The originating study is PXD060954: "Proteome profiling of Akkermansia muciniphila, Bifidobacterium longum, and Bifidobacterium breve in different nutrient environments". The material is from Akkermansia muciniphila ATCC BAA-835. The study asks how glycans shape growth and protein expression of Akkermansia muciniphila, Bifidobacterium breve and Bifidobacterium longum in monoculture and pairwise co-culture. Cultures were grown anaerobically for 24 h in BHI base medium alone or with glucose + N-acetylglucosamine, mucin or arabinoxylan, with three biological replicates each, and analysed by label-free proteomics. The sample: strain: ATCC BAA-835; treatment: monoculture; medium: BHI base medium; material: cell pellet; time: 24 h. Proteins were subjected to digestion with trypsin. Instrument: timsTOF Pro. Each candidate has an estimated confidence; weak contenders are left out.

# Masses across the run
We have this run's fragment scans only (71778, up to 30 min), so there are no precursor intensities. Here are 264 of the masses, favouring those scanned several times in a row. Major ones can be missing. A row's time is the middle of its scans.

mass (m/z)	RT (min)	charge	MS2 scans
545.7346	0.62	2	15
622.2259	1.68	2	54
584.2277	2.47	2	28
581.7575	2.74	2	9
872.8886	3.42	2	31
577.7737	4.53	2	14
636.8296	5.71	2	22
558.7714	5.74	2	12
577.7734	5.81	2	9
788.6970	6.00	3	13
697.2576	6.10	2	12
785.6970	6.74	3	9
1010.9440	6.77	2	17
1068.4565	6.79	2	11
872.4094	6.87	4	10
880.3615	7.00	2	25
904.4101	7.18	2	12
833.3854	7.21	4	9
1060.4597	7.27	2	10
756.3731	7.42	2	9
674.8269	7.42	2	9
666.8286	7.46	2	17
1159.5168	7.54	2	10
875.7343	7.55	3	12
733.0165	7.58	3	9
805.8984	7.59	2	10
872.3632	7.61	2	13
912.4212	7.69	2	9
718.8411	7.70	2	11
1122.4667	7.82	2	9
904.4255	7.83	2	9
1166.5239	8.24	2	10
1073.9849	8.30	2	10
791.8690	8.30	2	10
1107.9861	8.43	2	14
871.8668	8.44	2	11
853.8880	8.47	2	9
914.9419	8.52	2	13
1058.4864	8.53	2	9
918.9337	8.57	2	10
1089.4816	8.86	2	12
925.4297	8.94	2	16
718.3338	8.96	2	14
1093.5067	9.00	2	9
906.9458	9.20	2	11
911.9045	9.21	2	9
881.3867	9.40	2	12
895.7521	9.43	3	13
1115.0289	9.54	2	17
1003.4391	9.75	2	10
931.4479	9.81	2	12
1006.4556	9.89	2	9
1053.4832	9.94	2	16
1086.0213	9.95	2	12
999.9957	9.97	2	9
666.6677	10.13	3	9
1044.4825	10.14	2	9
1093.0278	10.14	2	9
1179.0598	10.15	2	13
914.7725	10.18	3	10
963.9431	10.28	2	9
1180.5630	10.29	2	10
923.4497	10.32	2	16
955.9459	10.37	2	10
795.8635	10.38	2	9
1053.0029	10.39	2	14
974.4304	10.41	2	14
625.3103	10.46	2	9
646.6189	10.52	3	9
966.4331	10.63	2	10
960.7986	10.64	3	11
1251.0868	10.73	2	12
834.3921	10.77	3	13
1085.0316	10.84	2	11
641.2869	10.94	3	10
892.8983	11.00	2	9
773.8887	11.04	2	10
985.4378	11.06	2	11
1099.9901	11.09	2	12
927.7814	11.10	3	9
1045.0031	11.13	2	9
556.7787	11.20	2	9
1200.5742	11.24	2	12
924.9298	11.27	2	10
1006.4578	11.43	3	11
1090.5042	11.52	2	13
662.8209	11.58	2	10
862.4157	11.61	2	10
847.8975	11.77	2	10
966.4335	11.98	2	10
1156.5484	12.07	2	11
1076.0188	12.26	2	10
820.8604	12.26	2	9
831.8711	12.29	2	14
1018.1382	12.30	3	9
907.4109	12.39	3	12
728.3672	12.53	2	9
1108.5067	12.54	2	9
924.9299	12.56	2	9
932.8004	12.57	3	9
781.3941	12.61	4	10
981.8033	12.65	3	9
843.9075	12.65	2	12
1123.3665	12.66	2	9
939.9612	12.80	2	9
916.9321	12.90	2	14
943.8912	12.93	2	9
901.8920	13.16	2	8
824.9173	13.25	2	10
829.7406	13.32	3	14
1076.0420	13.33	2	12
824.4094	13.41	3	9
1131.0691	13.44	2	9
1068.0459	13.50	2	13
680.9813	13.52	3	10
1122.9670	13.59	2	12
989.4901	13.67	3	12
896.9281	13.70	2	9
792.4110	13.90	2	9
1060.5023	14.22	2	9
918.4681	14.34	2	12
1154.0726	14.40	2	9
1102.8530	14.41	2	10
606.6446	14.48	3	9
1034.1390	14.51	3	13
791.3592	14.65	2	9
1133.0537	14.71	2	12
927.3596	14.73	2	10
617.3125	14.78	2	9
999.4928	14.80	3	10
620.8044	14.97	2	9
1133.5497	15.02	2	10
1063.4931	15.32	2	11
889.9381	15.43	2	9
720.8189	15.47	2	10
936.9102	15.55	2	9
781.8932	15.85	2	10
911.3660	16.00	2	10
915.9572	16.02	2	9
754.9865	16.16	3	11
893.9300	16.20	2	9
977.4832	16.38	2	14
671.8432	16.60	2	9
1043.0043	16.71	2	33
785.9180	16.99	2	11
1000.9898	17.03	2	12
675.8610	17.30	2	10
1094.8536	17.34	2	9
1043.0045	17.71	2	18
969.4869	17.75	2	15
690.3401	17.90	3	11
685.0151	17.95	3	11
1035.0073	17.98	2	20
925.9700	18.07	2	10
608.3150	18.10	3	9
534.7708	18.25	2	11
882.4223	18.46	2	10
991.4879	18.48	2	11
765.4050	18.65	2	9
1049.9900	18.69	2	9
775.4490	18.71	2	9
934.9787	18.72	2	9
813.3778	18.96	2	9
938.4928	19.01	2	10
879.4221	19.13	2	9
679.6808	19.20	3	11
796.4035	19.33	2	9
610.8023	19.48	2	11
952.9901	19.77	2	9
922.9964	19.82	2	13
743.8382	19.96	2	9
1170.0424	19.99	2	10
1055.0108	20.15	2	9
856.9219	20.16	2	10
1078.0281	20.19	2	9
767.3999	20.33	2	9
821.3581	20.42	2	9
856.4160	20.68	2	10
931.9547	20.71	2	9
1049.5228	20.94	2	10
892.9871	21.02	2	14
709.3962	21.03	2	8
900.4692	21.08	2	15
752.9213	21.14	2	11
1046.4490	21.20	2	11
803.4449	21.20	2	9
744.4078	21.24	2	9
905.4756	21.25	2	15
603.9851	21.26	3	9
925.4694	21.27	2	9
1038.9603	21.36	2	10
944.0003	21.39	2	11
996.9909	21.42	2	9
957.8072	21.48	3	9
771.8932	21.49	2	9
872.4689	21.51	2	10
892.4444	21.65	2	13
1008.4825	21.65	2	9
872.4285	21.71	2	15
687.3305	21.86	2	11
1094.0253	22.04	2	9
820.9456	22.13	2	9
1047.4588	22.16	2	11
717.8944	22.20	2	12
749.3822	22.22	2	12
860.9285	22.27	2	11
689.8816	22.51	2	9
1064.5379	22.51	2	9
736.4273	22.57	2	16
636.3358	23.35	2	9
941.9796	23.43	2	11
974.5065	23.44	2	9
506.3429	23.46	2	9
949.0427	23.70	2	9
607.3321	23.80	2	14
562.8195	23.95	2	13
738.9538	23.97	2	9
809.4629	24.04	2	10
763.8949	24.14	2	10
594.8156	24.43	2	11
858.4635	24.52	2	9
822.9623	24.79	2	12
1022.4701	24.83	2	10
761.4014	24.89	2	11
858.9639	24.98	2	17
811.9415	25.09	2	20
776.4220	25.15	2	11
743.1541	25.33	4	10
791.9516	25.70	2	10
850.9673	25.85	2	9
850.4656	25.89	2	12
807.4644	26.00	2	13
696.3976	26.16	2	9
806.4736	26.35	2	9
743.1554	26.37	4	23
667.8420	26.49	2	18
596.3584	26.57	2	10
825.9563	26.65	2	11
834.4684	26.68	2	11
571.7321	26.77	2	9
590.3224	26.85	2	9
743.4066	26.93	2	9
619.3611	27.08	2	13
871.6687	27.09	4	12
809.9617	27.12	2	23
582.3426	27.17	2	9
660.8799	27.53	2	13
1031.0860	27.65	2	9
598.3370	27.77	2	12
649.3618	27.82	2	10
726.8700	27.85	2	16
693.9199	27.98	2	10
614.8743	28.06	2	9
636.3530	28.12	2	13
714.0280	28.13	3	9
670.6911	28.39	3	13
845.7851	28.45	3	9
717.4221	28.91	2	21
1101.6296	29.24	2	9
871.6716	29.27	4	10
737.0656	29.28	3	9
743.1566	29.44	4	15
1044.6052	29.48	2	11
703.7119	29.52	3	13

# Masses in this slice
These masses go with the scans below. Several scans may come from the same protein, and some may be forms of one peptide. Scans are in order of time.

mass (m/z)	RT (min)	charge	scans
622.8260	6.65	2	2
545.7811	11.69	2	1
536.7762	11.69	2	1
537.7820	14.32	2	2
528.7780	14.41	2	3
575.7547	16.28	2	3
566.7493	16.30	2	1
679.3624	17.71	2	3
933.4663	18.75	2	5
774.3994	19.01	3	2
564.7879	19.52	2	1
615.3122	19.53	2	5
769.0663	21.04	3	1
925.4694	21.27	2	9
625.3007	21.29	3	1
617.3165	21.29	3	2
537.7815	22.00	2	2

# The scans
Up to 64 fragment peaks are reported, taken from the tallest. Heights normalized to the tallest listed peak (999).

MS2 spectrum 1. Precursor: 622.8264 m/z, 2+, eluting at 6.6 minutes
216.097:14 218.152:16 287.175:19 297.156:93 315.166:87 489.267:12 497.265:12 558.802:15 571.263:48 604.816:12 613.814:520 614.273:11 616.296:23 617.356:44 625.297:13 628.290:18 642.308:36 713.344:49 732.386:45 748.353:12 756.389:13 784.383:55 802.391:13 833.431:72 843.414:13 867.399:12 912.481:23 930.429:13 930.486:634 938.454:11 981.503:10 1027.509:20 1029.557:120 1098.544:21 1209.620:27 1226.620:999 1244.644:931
Best match: QSVPTDKEAAAK (confident, 99%)
Protein: Thioredoxin domain-containing protein (Amuc_2057, B2UP96)
Interpreted peaks:
216.097 → b2
218.152 → y2
287.175 → a3
297.156 → b3-H2O
315.166 → b3
489.267 → y5
558.802 → y11(2+)
613.814 → p-H2O(2+)
617.356 → y6
628.290 → b6
642.308 → internal-PTDKEA
732.386 → y7
756.389 → b7
833.431 → y8
912.481 → y9-H2O
930.486 → y9
938.454 → b9-H2O
1027.509 → b10
1029.557 → y10
1098.544 → b11
1244.644 → p

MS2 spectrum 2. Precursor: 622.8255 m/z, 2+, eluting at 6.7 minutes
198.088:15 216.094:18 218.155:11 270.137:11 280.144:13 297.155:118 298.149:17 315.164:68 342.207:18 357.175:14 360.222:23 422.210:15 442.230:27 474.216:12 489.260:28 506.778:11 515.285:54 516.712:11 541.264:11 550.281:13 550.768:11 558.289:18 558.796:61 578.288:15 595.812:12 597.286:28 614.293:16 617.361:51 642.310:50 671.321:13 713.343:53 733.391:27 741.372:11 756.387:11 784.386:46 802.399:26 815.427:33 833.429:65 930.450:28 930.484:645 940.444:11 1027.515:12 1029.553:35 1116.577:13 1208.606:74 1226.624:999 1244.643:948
The same precursor as scan 1 and at about the same time. The peaks in common include scan 1's b7, b10, y5, y6, y8, y9, y10 and y11(2+).
Best match: QSVPTDKEAAAK (confident, 99%)
Protein: Thioredoxin domain-containing protein (Amuc_2057, B2UP96)
Interpreted peaks:
198.088 → b2-H2O
216.094 → b2
297.155 → b3-H2O
315.164 → b3
360.222 → y4
442.230 → internal-PTDK
474.216 → internal-TDKE
489.260 → y5
506.778 → y10-NH3(2+)
515.285 → y10(2+)
541.264 → b11-NH3(2+)
550.281 → y11-NH3(2+)
558.796 → y11(2+)
617.361 → y6
642.310 → internal-PTDKEA
756.387 → b7
815.427 → y8-H2O
833.429 → y8
930.484 → y9
1027.515 → b10
1029.553 → y10
1116.577 → y11
1244.643 → p

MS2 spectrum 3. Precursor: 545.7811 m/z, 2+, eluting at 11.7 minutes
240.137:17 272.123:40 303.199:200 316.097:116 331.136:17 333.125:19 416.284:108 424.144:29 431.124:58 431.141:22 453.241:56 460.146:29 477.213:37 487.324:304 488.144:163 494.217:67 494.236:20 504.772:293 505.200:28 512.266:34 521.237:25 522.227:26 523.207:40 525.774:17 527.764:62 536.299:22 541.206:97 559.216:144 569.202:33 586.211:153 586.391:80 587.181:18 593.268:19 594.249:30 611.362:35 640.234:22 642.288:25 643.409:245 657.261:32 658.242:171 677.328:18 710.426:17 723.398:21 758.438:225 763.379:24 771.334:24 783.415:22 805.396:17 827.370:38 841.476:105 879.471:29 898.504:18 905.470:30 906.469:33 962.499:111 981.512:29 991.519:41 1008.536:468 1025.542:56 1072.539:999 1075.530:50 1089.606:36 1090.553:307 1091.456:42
Best match: QGM(ox)DGVAIGVK (confident, 99%)
Protein: Thioredoxin domain-containing protein (Amuc_2057, B2UP96)
Interpreted peaks:
272.123 → internal-DGV
303.199 → y3
316.097 → b3-NH3
333.125 → b3
416.284 → y4
431.124 → b4-NH3
453.241 → y9(2+)
487.324 → y5
488.144 → b5-NH3
586.391 → y6
643.409 → y7
657.261 → b7-H2O
658.242 → b7-NH3
758.438 → y8
771.334 → b8-NH3
827.370 → b9-H2O
841.476 → y9-CH4SO
905.470 → y9
906.469 → y9 isotope
962.499 → y10
1090.553 → p

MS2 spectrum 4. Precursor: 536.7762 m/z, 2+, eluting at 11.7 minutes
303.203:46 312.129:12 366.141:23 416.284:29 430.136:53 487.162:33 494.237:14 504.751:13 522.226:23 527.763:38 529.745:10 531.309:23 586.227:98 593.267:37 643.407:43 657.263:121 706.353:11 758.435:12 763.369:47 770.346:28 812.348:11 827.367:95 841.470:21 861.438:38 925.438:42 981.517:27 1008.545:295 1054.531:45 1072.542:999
Best match: QGM(ox)D(-h2o)GVAIGVK (possible, 45%); alternatively something else (possible, 55%)
Protein: Thioredoxin domain-containing protein (Amuc_2057, B2UP96), if the peptide is right
Interpreted peaks:
303.203 → y3
366.141 → b4-CH4SO
416.284 → y4
430.136 → b4
487.162 → b5
522.226 → b6-CH4SO
527.763 → p-H2O(2+)
586.227 → b6
593.267 → b7-CH4SO
643.407 → y7
657.263 → b7
706.353 → b8-CH4SO
763.369 → b9-CH4SO
770.346 → b8
827.367 → b9
1072.542 → p

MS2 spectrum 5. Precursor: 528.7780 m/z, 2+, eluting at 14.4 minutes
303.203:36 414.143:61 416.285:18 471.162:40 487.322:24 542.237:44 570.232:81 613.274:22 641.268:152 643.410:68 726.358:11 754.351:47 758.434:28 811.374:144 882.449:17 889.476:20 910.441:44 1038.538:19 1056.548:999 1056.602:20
Best match: no reliable match

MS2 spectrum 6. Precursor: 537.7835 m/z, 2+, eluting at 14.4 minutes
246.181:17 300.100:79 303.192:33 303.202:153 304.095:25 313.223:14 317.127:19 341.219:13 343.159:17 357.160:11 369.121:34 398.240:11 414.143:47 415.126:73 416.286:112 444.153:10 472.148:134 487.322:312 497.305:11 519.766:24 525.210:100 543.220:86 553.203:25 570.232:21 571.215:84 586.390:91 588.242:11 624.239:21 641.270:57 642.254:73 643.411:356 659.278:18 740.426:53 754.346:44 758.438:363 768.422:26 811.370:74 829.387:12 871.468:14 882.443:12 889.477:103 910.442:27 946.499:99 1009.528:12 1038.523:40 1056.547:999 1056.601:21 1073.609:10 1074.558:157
Against scan 3, this peptide measures about 16.00 Da lighter. The peaks in common include scan 3's y3, y4, y5, y6, y7 and y8. Moved by the same mass: that scan's b3 to 317.127, y9 to 889.477, y10 to 946.499.
Best match: QGMDGVAIGVK (confident, 99%)
Protein: Thioredoxin domain-containing protein (Amuc_2057, B2UP96)
Interpreted peaks:
246.181 → y2
300.100 → b3-NH3
303.202 → y3
304.095 → internal-GMD
317.127 → b3
341.219 → internal-GVAI
343.159 → internal-DGVA
414.143 → b4-H2O
415.126 → b4-NH3
416.286 → y4
472.148 → b5-NH3
487.322 → y5
570.232 → b6-H2O
571.215 → b6-NH3
586.390 → y6
588.242 → b6
641.270 → b7-H2O
642.254 → b7-NH3
643.411 → y7
659.278 → b7
740.426 → y8-H2O
754.346 → b8-H2O
758.438 → y8
811.370 → b9-H2O
829.387 → b9
871.468 → y9-H2O
889.477 → y9
910.442 → b10-H2O
946.499 → y10
1074.558 → p

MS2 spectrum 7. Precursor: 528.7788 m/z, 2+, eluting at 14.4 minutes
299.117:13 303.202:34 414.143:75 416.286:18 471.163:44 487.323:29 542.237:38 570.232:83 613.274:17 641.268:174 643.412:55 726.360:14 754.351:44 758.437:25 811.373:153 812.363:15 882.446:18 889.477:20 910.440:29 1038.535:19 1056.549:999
Best match: no peptide assigned

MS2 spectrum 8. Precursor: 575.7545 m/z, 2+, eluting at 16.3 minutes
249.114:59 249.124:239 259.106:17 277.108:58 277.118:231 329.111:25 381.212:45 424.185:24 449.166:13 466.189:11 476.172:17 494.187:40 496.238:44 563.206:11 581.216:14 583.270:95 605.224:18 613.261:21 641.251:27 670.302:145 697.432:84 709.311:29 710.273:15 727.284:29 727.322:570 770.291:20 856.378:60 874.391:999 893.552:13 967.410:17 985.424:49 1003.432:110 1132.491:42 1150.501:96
Best match: FEFGSSDFSK (confident, 99%)
Protein: Thioredoxin domain-containing protein (Amuc_2057, B2UP96)
Interpreted peaks:
249.124 → a2
259.106 → b2-H2O
277.118 → b2
381.212 → y3
424.185 → b3
496.238 → y4
583.270 → y5
670.302 → y6
709.311 → y7-H2O
727.322 → y7
770.291 → b7
856.378 → y8-H2O
874.391 → y8
985.424 → y9-H2O
1003.432 → y9
1150.501 → p

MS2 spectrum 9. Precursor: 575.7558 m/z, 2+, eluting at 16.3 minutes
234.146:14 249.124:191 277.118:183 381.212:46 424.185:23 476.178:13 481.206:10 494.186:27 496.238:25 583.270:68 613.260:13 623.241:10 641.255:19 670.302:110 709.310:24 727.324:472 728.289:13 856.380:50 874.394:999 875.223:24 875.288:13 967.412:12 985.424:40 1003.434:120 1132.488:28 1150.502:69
The same precursor as scan 8 and at about the same time. Recurring here: scan 8's b3, y3, y4, y5, y6, y7, y8 and y9.
Best match: FEFGSSDFSK (confident, 99%)
Protein: Thioredoxin domain-containing protein (Amuc_2057, B2UP96)
Interpreted peaks:
234.146 → y2
249.124 → a2
277.118 → b2
381.212 → y3
424.185 → b3
481.206 → b4
496.238 → y4
583.270 → y5
670.302 → y6
709.310 → y7-H2O
727.324 → y7
856.380 → y8-H2O
874.394 → y8
985.424 → y9-H2O
1003.434 → y9
1150.502 → p

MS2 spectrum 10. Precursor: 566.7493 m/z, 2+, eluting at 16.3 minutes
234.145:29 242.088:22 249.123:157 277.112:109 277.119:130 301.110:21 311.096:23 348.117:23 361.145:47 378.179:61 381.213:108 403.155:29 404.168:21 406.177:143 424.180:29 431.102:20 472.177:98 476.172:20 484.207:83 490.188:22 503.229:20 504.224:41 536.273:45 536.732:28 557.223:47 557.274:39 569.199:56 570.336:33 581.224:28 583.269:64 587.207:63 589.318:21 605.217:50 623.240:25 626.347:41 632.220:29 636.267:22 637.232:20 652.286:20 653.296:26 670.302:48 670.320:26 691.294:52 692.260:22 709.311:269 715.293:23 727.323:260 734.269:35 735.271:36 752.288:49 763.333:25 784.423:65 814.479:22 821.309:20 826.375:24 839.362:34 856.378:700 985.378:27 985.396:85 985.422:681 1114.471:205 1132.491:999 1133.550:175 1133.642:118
Best match: FEFGS(-h2o)SDFSK (possible, 45%); alternatively something else (possible, 55%)
Protein: Thioredoxin domain-containing protein (Amuc_2057, B2UP96), if the peptide is right
Interpreted peaks:
234.145 → y2
249.123 → a2
277.119 → b2
381.213 → y3
406.177 → b3-H2O
424.180 → b3
484.207 → y9-H2O(2+)
583.269 → y5
652.286 → y6
691.294 → y7-H2O
709.311 → y7
734.269 → b7-H2O
752.288 → b7
839.362 → y8-NH3
856.378 → y8
985.422 → y9
1132.491 → p

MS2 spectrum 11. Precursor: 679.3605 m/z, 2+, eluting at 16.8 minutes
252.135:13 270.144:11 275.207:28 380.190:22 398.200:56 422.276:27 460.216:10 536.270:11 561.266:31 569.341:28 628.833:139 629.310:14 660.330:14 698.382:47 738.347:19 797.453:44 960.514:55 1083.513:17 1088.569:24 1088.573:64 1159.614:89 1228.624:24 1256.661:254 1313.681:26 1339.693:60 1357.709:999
Best match: TPAQYVEFFKK (confident, 99%)
Protein: Thioredoxin domain-containing protein (Amuc_2057, B2UP96)
Interpreted peaks:
252.135 → b3-H2O
270.144 → b3
275.207 → y2
380.190 → b4-H2O
398.200 → b4
422.276 → y3
460.216 → internal-PAQY
536.270 → y8-NH3(2+)
561.266 → b5
569.341 → y4
628.833 → y10(2+)
660.330 → b6
698.382 → y5
797.453 → y6
960.514 → y7
1083.513 → b9
1088.573 → y8
1159.614 → y9
1256.661 → y10
1357.709 → p

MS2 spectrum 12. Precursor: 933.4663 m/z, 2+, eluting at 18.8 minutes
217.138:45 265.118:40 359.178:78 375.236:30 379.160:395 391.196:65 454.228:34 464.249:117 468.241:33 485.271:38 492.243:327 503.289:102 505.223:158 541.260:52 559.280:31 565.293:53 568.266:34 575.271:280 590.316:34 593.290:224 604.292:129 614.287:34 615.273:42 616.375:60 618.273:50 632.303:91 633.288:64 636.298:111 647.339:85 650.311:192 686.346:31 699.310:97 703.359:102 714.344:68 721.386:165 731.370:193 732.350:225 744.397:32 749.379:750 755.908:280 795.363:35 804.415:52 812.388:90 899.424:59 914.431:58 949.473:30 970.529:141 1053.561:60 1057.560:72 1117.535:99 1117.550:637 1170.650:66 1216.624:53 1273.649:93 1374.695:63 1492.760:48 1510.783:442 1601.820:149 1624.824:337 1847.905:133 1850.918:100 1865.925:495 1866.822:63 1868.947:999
Best match: TYNITGVPAM(ox)VVVDADGK (confident, 99%)
Protein: Thioredoxin domain-containing protein (Amuc_2057, B2UP96)
Interpreted peaks:
265.118 → b2
379.160 → b3
391.196 → internal-YNI
464.249 → a4
492.243 → b4
505.223 → y5
559.280 → y11(2+)
565.293 → a5
593.290 → b5
604.292 → y6
632.303 → b6-H2O
633.288 → b6-NH3
650.311 → b6
703.359 → y7
721.386 → a7
731.370 → b7-H2O
732.350 → b7-NH3
744.397 → y15(2+)
749.379 → b7
949.473 → y9
1053.561 → y11-CH4SO
1117.550 → y11
1216.624 → y12
1273.649 → y13
1374.695 → y14
1601.820 → y16
1865.925 → p

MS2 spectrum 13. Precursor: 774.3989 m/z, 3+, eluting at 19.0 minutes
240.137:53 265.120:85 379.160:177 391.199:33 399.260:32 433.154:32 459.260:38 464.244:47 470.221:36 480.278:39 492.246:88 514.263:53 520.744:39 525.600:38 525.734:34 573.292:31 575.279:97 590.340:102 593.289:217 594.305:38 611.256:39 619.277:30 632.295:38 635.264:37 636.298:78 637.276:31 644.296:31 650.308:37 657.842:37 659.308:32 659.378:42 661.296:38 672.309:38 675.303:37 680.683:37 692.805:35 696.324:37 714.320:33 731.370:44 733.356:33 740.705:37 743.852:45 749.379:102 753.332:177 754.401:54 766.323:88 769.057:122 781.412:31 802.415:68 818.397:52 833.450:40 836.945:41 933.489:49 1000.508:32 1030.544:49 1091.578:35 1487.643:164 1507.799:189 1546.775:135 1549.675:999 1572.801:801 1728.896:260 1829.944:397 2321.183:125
Relative to scan 12, the neutral mass is about 455.26 Da heavier. The peaks in common include scan 12's b2, b3, b4, b5, b6 and b7. Shifted by that mass: that scan's y11 to 1572.801 (y15 here), y13 to 1728.896 (y17 here), y14 to 1829.944 (y18 here).
Best match: TYNITGVPAM(ox)VVVDADGKELGR (probable, 90%)
Protein: Thioredoxin domain-containing protein (Amuc_2057, B2UP96)
Interpreted peaks:
265.120 → b2
379.160 → b3
391.199 → internal-YNI
492.246 → b4
575.279 → b5-H2O
593.289 → b5
632.295 → b6-H2O
650.308 → b6
659.378 → y6
731.370 → b7-H2O
749.379 → b7
1000.508 → b10-CH4SO
1572.801 → y15
1728.896 → y17
1829.944 → y18
2321.183 → p

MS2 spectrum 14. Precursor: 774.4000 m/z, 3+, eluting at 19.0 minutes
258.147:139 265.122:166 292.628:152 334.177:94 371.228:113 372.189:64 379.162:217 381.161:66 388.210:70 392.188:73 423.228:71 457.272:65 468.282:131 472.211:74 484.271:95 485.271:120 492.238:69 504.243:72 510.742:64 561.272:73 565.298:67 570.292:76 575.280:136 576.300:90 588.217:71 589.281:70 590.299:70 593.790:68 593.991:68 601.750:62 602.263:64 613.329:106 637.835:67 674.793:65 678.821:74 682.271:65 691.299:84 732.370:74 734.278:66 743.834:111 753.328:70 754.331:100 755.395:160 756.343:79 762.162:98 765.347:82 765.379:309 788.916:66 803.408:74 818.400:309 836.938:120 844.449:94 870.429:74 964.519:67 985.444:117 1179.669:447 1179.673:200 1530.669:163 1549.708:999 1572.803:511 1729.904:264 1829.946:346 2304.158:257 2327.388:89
Same precursor as scan 13 and at about the same time. Shared peaks include that scan's b2, b3, y15 and y18.
Best match: TYNITGVPAM(ox)VVVDADGKELGR (possible, 60%); alternatively something else (possible, 40%)
Protein: Thioredoxin domain-containing protein (Amuc_2057, B2UP96), if the peptide is right
Interpreted peaks:
265.122 → b2
379.162 → b3
423.228 → y8(2+)
575.280 → b5-H2O
1572.803 → y15
1829.946 → y18

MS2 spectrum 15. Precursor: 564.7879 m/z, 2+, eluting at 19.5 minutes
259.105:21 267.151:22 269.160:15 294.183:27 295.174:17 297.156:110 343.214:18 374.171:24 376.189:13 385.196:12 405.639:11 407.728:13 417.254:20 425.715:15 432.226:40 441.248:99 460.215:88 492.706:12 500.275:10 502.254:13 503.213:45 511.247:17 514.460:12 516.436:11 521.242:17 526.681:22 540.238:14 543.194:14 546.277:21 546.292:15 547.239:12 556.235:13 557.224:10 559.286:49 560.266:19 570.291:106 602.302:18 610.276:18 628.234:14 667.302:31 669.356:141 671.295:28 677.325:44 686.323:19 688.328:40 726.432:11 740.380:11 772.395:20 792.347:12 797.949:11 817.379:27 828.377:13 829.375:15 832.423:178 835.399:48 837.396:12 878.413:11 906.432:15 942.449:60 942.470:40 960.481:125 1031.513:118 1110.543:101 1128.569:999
Best match: PAQYVEFFK (confident, 99%)
Protein: Thioredoxin domain-containing protein (Amuc_2057, B2UP96)
Interpreted peaks:
269.160 → a3
294.183 → y2
297.156 → b3
376.189 → internal-VEF
432.226 → a4
441.248 → y3
460.215 → b4
559.286 → b5
570.291 → y4
669.356 → y5
671.295 → b6-NH3
688.328 → b6
817.379 → b7-H2O
832.423 → y6
835.399 → b7
942.470 → y7-H2O
960.481 → y7
1031.513 → y8
1128.569 → p

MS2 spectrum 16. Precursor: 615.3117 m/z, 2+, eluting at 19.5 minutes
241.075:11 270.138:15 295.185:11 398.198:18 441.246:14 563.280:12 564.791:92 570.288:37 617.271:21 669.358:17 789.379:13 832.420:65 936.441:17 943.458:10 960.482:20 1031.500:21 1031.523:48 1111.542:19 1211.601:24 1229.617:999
Compared with scan 15, this peptide measures about 101.05 Da heavier. Shared peaks include scan 15's y3, y4, y5, y6, y7 and y8. Moved by the same mass: scan 15's b3 to 398.198 (b4 here), b6 to 789.379 (b7 here), b7 to 936.441 (b8 here).
Best match: TPAQYVEFFK (confident, 99%)
Protein: Thioredoxin domain-containing protein (Amuc_2057, B2UP96)
Interpreted peaks:
398.198 → b4
441.246 → y3
564.791 → y9(2+)
570.288 → y4
669.358 → y5
789.379 → b7
832.420 → y6
936.441 → b8
943.458 → y7-NH3
960.482 → y7
1031.523 → y8
1111.542 → y9-NH3
1229.617 → p

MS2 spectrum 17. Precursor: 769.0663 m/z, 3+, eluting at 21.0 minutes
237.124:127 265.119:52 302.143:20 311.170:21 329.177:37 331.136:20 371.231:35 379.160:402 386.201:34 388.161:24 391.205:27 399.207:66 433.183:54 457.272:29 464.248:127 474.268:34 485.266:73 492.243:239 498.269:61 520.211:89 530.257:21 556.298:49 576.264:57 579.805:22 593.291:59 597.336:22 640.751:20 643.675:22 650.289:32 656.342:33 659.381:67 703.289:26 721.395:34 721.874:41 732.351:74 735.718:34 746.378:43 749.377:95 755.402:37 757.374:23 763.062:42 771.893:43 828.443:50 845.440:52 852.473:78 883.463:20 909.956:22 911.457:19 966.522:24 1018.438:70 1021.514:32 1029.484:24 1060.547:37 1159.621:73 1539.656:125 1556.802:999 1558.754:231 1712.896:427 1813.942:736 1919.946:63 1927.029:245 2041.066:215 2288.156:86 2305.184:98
Against scan 13, the neutral mass is about 16.00 Da lighter. Recurring here: scan 13's b2, b3, b4, b5, b7 and y6. Moved by the same mass: scan 13's y15 to 1556.802, y17 to 1712.896, y18 to 1813.942.
Best match: TYNITGVPAMVVVDADGKELGR (probable, 90%)
Protein: Thioredoxin domain-containing protein (Amuc_2057, B2UP96)
Interpreted peaks:
237.124 → a2
265.119 → b2
379.160 → b3
386.201 → internal-NITG
399.207 → internal-VPAM
464.248 → a4
474.268 → y4
492.243 → b4
498.269 → internal-PAMVV
576.264 → b5-NH3
579.805 → y11(2+)
593.291 → b5
659.381 → y6
721.874 → y14-NH3(2+)
732.351 → b7-NH3
749.377 → b7
757.374 → y7-NH3
763.062 → p-H2O(3+)
828.443 → y16(2+)
845.440 → y8
1556.802 → y15
1712.896 → y17
1813.942 → y18
1927.029 → y19
2041.066 → y20
2305.184 → p

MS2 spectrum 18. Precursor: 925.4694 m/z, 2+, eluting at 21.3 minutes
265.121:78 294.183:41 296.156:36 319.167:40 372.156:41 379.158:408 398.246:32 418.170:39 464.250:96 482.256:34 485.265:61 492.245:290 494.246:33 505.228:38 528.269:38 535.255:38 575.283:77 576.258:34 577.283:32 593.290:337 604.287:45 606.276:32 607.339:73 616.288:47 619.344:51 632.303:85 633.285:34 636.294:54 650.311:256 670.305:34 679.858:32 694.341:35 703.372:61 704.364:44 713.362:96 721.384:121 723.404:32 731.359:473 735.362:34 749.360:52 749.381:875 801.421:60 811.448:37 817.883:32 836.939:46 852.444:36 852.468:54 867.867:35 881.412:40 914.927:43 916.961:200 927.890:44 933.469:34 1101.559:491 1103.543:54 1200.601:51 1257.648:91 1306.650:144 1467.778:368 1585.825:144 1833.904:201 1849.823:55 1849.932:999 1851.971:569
Relative to scan 12, the neutral mass is about 15.99 Da lighter. The peaks in common include that scan's b3, b4, b5, b6, b7, y5, y6 and y7. Moved by the same mass: scan 12's y9 to 933.469, y11 to 1101.559, y13 to 1257.648, y16 to 1585.825.
Best match: TYNITGVPAMVVVDADGK (confident, 99%)
Protein: Thioredoxin domain-containing protein (Amuc_2057, B2UP96)
Interpreted peaks:
265.121 → b2
319.167 → y3
379.158 → b3
464.250 → a4
492.245 → b4
494.246 → y10-NH3(2+)
505.228 → y5
575.283 → b5-H2O
576.258 → b5-NH3
593.290 → b5
604.287 → y6
632.303 → b6-H2O
633.285 → b6-NH3
650.311 → b6
679.858 → y14(2+)
703.372 → y7
721.384 → a7
731.359 → b7-H2O
749.381 → b7
916.961 → p-NH3(2+)
933.469 → y9
1101.559 → y11
1257.648 → y13
1585.825 → y16
1849.932 → p

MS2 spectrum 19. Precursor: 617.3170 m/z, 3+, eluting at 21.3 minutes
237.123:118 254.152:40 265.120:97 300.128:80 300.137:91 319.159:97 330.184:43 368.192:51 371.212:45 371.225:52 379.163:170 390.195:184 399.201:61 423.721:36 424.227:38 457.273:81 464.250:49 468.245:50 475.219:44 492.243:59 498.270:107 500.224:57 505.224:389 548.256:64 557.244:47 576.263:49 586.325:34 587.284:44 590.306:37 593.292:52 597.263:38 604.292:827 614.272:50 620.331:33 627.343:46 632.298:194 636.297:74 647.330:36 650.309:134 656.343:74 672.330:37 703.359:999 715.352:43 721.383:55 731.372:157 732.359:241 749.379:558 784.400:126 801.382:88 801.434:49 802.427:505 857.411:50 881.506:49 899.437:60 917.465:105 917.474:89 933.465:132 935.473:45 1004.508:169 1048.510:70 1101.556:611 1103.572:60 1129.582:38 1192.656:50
Same neutral mass as scan 18, in a different charge state and at about the same time. Shared peaks include that scan's b6, b7, y3, y5, y6, y7, y9 and y11.
Best match: TYNITGVPAMVVVDADGK (confident, 99%)
Protein: Thioredoxin domain-containing protein (Amuc_2057, B2UP96)
Interpreted peaks:
237.123 → a2
265.120 → b2
300.137 → internal-PAM
319.159 → y3
330.184 → internal-MVV
371.225 → internal-ITGV
379.163 → b3
390.195 → y4
464.250 → a4
475.219 → b4-NH3
492.243 → b4
498.270 → internal-PAMVV
505.224 → y5
576.263 → b5-NH3
593.292 → b5
604.292 → y6
632.298 → b6-H2O
650.309 → b6
703.359 → y7
721.383 → a7
731.372 → b7-H2O
732.359 → b7-NH3
749.379 → b7
784.400 → y16-H2O(2+)
802.427 → y8
917.474 → b9
933.465 → y9
1004.508 → y10
1048.510 → b10
1101.556 → y11

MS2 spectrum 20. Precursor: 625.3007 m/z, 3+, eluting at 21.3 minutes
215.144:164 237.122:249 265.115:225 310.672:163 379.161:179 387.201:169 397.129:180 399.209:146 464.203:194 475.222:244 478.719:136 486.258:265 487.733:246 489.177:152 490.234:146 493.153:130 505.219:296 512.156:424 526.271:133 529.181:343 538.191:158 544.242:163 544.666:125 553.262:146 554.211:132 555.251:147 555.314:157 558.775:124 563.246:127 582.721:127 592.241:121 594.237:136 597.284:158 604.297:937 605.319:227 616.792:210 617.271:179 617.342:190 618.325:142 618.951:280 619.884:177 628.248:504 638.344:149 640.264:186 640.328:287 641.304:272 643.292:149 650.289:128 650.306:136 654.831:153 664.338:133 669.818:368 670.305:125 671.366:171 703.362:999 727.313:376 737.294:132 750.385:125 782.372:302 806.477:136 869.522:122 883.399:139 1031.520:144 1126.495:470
Best match: TYNITGVPAMVVVDADGK, carrying an aluminium ion in place of three protons (+23.958 Da) at an undetermined site (possible, 40%); alternatively something else (possible, 60%)
Protein: Thioredoxin domain-containing protein (Amuc_2057, B2UP96), if the peptide is right
Interpreted peaks:
237.122 → a2
265.115 → b2
379.161 → b3
475.222 → b4-NH3
512.156 → y5-NH3
529.181 → y5
628.248 → y6
641.304 → y13(2+)
650.306 → b6
727.313 → y7

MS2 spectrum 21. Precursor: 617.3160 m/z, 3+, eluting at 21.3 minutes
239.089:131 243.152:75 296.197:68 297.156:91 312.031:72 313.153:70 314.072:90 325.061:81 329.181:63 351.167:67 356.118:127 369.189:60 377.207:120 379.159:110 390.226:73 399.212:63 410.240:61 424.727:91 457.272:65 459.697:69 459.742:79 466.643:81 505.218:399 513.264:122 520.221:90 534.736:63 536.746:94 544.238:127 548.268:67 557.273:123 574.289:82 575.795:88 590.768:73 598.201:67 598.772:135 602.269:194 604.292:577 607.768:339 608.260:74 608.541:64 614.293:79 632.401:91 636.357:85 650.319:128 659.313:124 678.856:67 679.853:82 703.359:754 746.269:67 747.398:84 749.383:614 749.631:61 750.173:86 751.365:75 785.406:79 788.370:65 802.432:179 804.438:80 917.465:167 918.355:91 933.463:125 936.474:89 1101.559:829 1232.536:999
The same neutral mass as scan 18, in a different charge state and at about the same time. The peaks in common include scan 18's b6, b7, y5, y6, y7, y9, y11 and y14(2+).
Best match: TYNITGVPAMVVVDADGK (confident, 99%)
Protein: Thioredoxin domain-containing protein (Amuc_2057, B2UP96)
Interpreted peaks:
329.181 → internal-NIT
351.167 → a3
379.159 → b3
505.218 → y5
604.292 → y6
650.319 → b6
679.853 → y14(2+)
703.359 → y7
749.383 → b7
785.406 → y8-NH3
802.432 → y8
917.465 → b9
933.463 → y9
1101.559 → y11

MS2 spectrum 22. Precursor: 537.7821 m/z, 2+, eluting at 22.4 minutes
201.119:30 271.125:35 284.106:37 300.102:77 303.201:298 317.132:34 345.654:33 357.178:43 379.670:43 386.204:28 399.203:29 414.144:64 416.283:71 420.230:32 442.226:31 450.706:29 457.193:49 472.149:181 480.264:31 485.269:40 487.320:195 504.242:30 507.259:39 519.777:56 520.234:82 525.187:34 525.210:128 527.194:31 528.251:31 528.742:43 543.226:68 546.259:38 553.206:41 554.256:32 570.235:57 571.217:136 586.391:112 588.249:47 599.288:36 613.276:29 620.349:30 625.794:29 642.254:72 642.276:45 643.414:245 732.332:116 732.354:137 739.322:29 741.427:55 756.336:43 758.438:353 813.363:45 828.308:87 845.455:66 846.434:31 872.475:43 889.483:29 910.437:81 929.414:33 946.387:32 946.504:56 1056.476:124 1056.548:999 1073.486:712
Same precursor as scan 6, but 8 min later. Recurring here: that scan's y3, y4, y5, y6, y7, y8, y9 and y10.
Best match: QGMDGVAIGVK (confident, 99%)
Protein: Thioredoxin domain-containing protein (Amuc_2057, B2UP96)
Interpreted peaks:
300.102 → b3-NH3
303.201 → y3
317.132 → b3
414.144 → b4-H2O
416.283 → y4
472.149 → b5-NH3
487.320 → y5
570.235 → b6-H2O
571.217 → b6-NH3
586.391 → y6
588.249 → b6
642.254 → b7-NH3
643.414 → y7
741.427 → y8-NH3
758.438 → y8
889.483 → y9
910.437 → b10-H2O
946.504 → y10

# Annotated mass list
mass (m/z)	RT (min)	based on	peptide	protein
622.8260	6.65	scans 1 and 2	QSVPTDKEAAAK	Thioredoxin domain-containing protein (B2UP96)
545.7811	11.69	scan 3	QGM(ox)DGVAIGVK	Thioredoxin domain-containing protein (B2UP96)
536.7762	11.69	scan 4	QGM(ox)D(-h2o)GVAIGVK (only a guess)	Thioredoxin domain-containing protein (B2UP96), if the peptide is right
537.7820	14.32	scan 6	QGMDGVAIGVK	Thioredoxin domain-containing protein (B2UP96)
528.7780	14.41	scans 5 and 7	unlabelled	-
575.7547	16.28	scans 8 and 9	FEFGSSDFSK	Thioredoxin domain-containing protein (B2UP96)
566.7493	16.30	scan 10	FEFGS(-h2o)SDFSK (only a guess)	Thioredoxin domain-containing protein (B2UP96), if the peptide is right
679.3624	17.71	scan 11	TPAQYVEFFKK	Thioredoxin domain-containing protein (B2UP96)
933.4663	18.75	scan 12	TYNITGVPAM(ox)VVVDADGK	Thioredoxin domain-containing protein (B2UP96)
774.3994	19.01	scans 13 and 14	TYNITGVPAM(ox)VVVDADGKELGR	Thioredoxin domain-containing protein (B2UP96)
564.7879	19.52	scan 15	PAQYVEFFK	Thioredoxin domain-containing protein (B2UP96)
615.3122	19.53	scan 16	TPAQYVEFFK	Thioredoxin domain-containing protein (B2UP96)
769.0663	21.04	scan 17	TYNITGVPAMVVVDADGKELGR	Thioredoxin domain-containing protein (B2UP96)
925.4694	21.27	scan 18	TYNITGVPAMVVVDADGK	Thioredoxin domain-containing protein (B2UP96)
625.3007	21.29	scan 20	TYNITGVPAMVVVDADGK + an aluminium ion in place of three protons (+23.958 Da) (site open) (only a guess)	Thioredoxin domain-containing protein (B2UP96), if the peptide is right
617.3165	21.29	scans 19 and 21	TYNITGVPAMVVVDADGK	Thioredoxin domain-containing protein (B2UP96)
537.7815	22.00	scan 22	QGMDGVAIGVK	Thioredoxin domain-containing protein (B2UP96)

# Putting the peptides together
- Scans 1, 2, 3, 6, 8, 9, 11, 12, 13, 15, 16, 17, 18, 19, 21 and 22: 8 peptides of Thioredoxin domain-containing protein (Amuc_2057, B2UP96). These scans cover residues 25-36, 93-113, 119-140 and 148-158 of its 167 residues. Scans 4, 10, 14 and 20 may belong here too.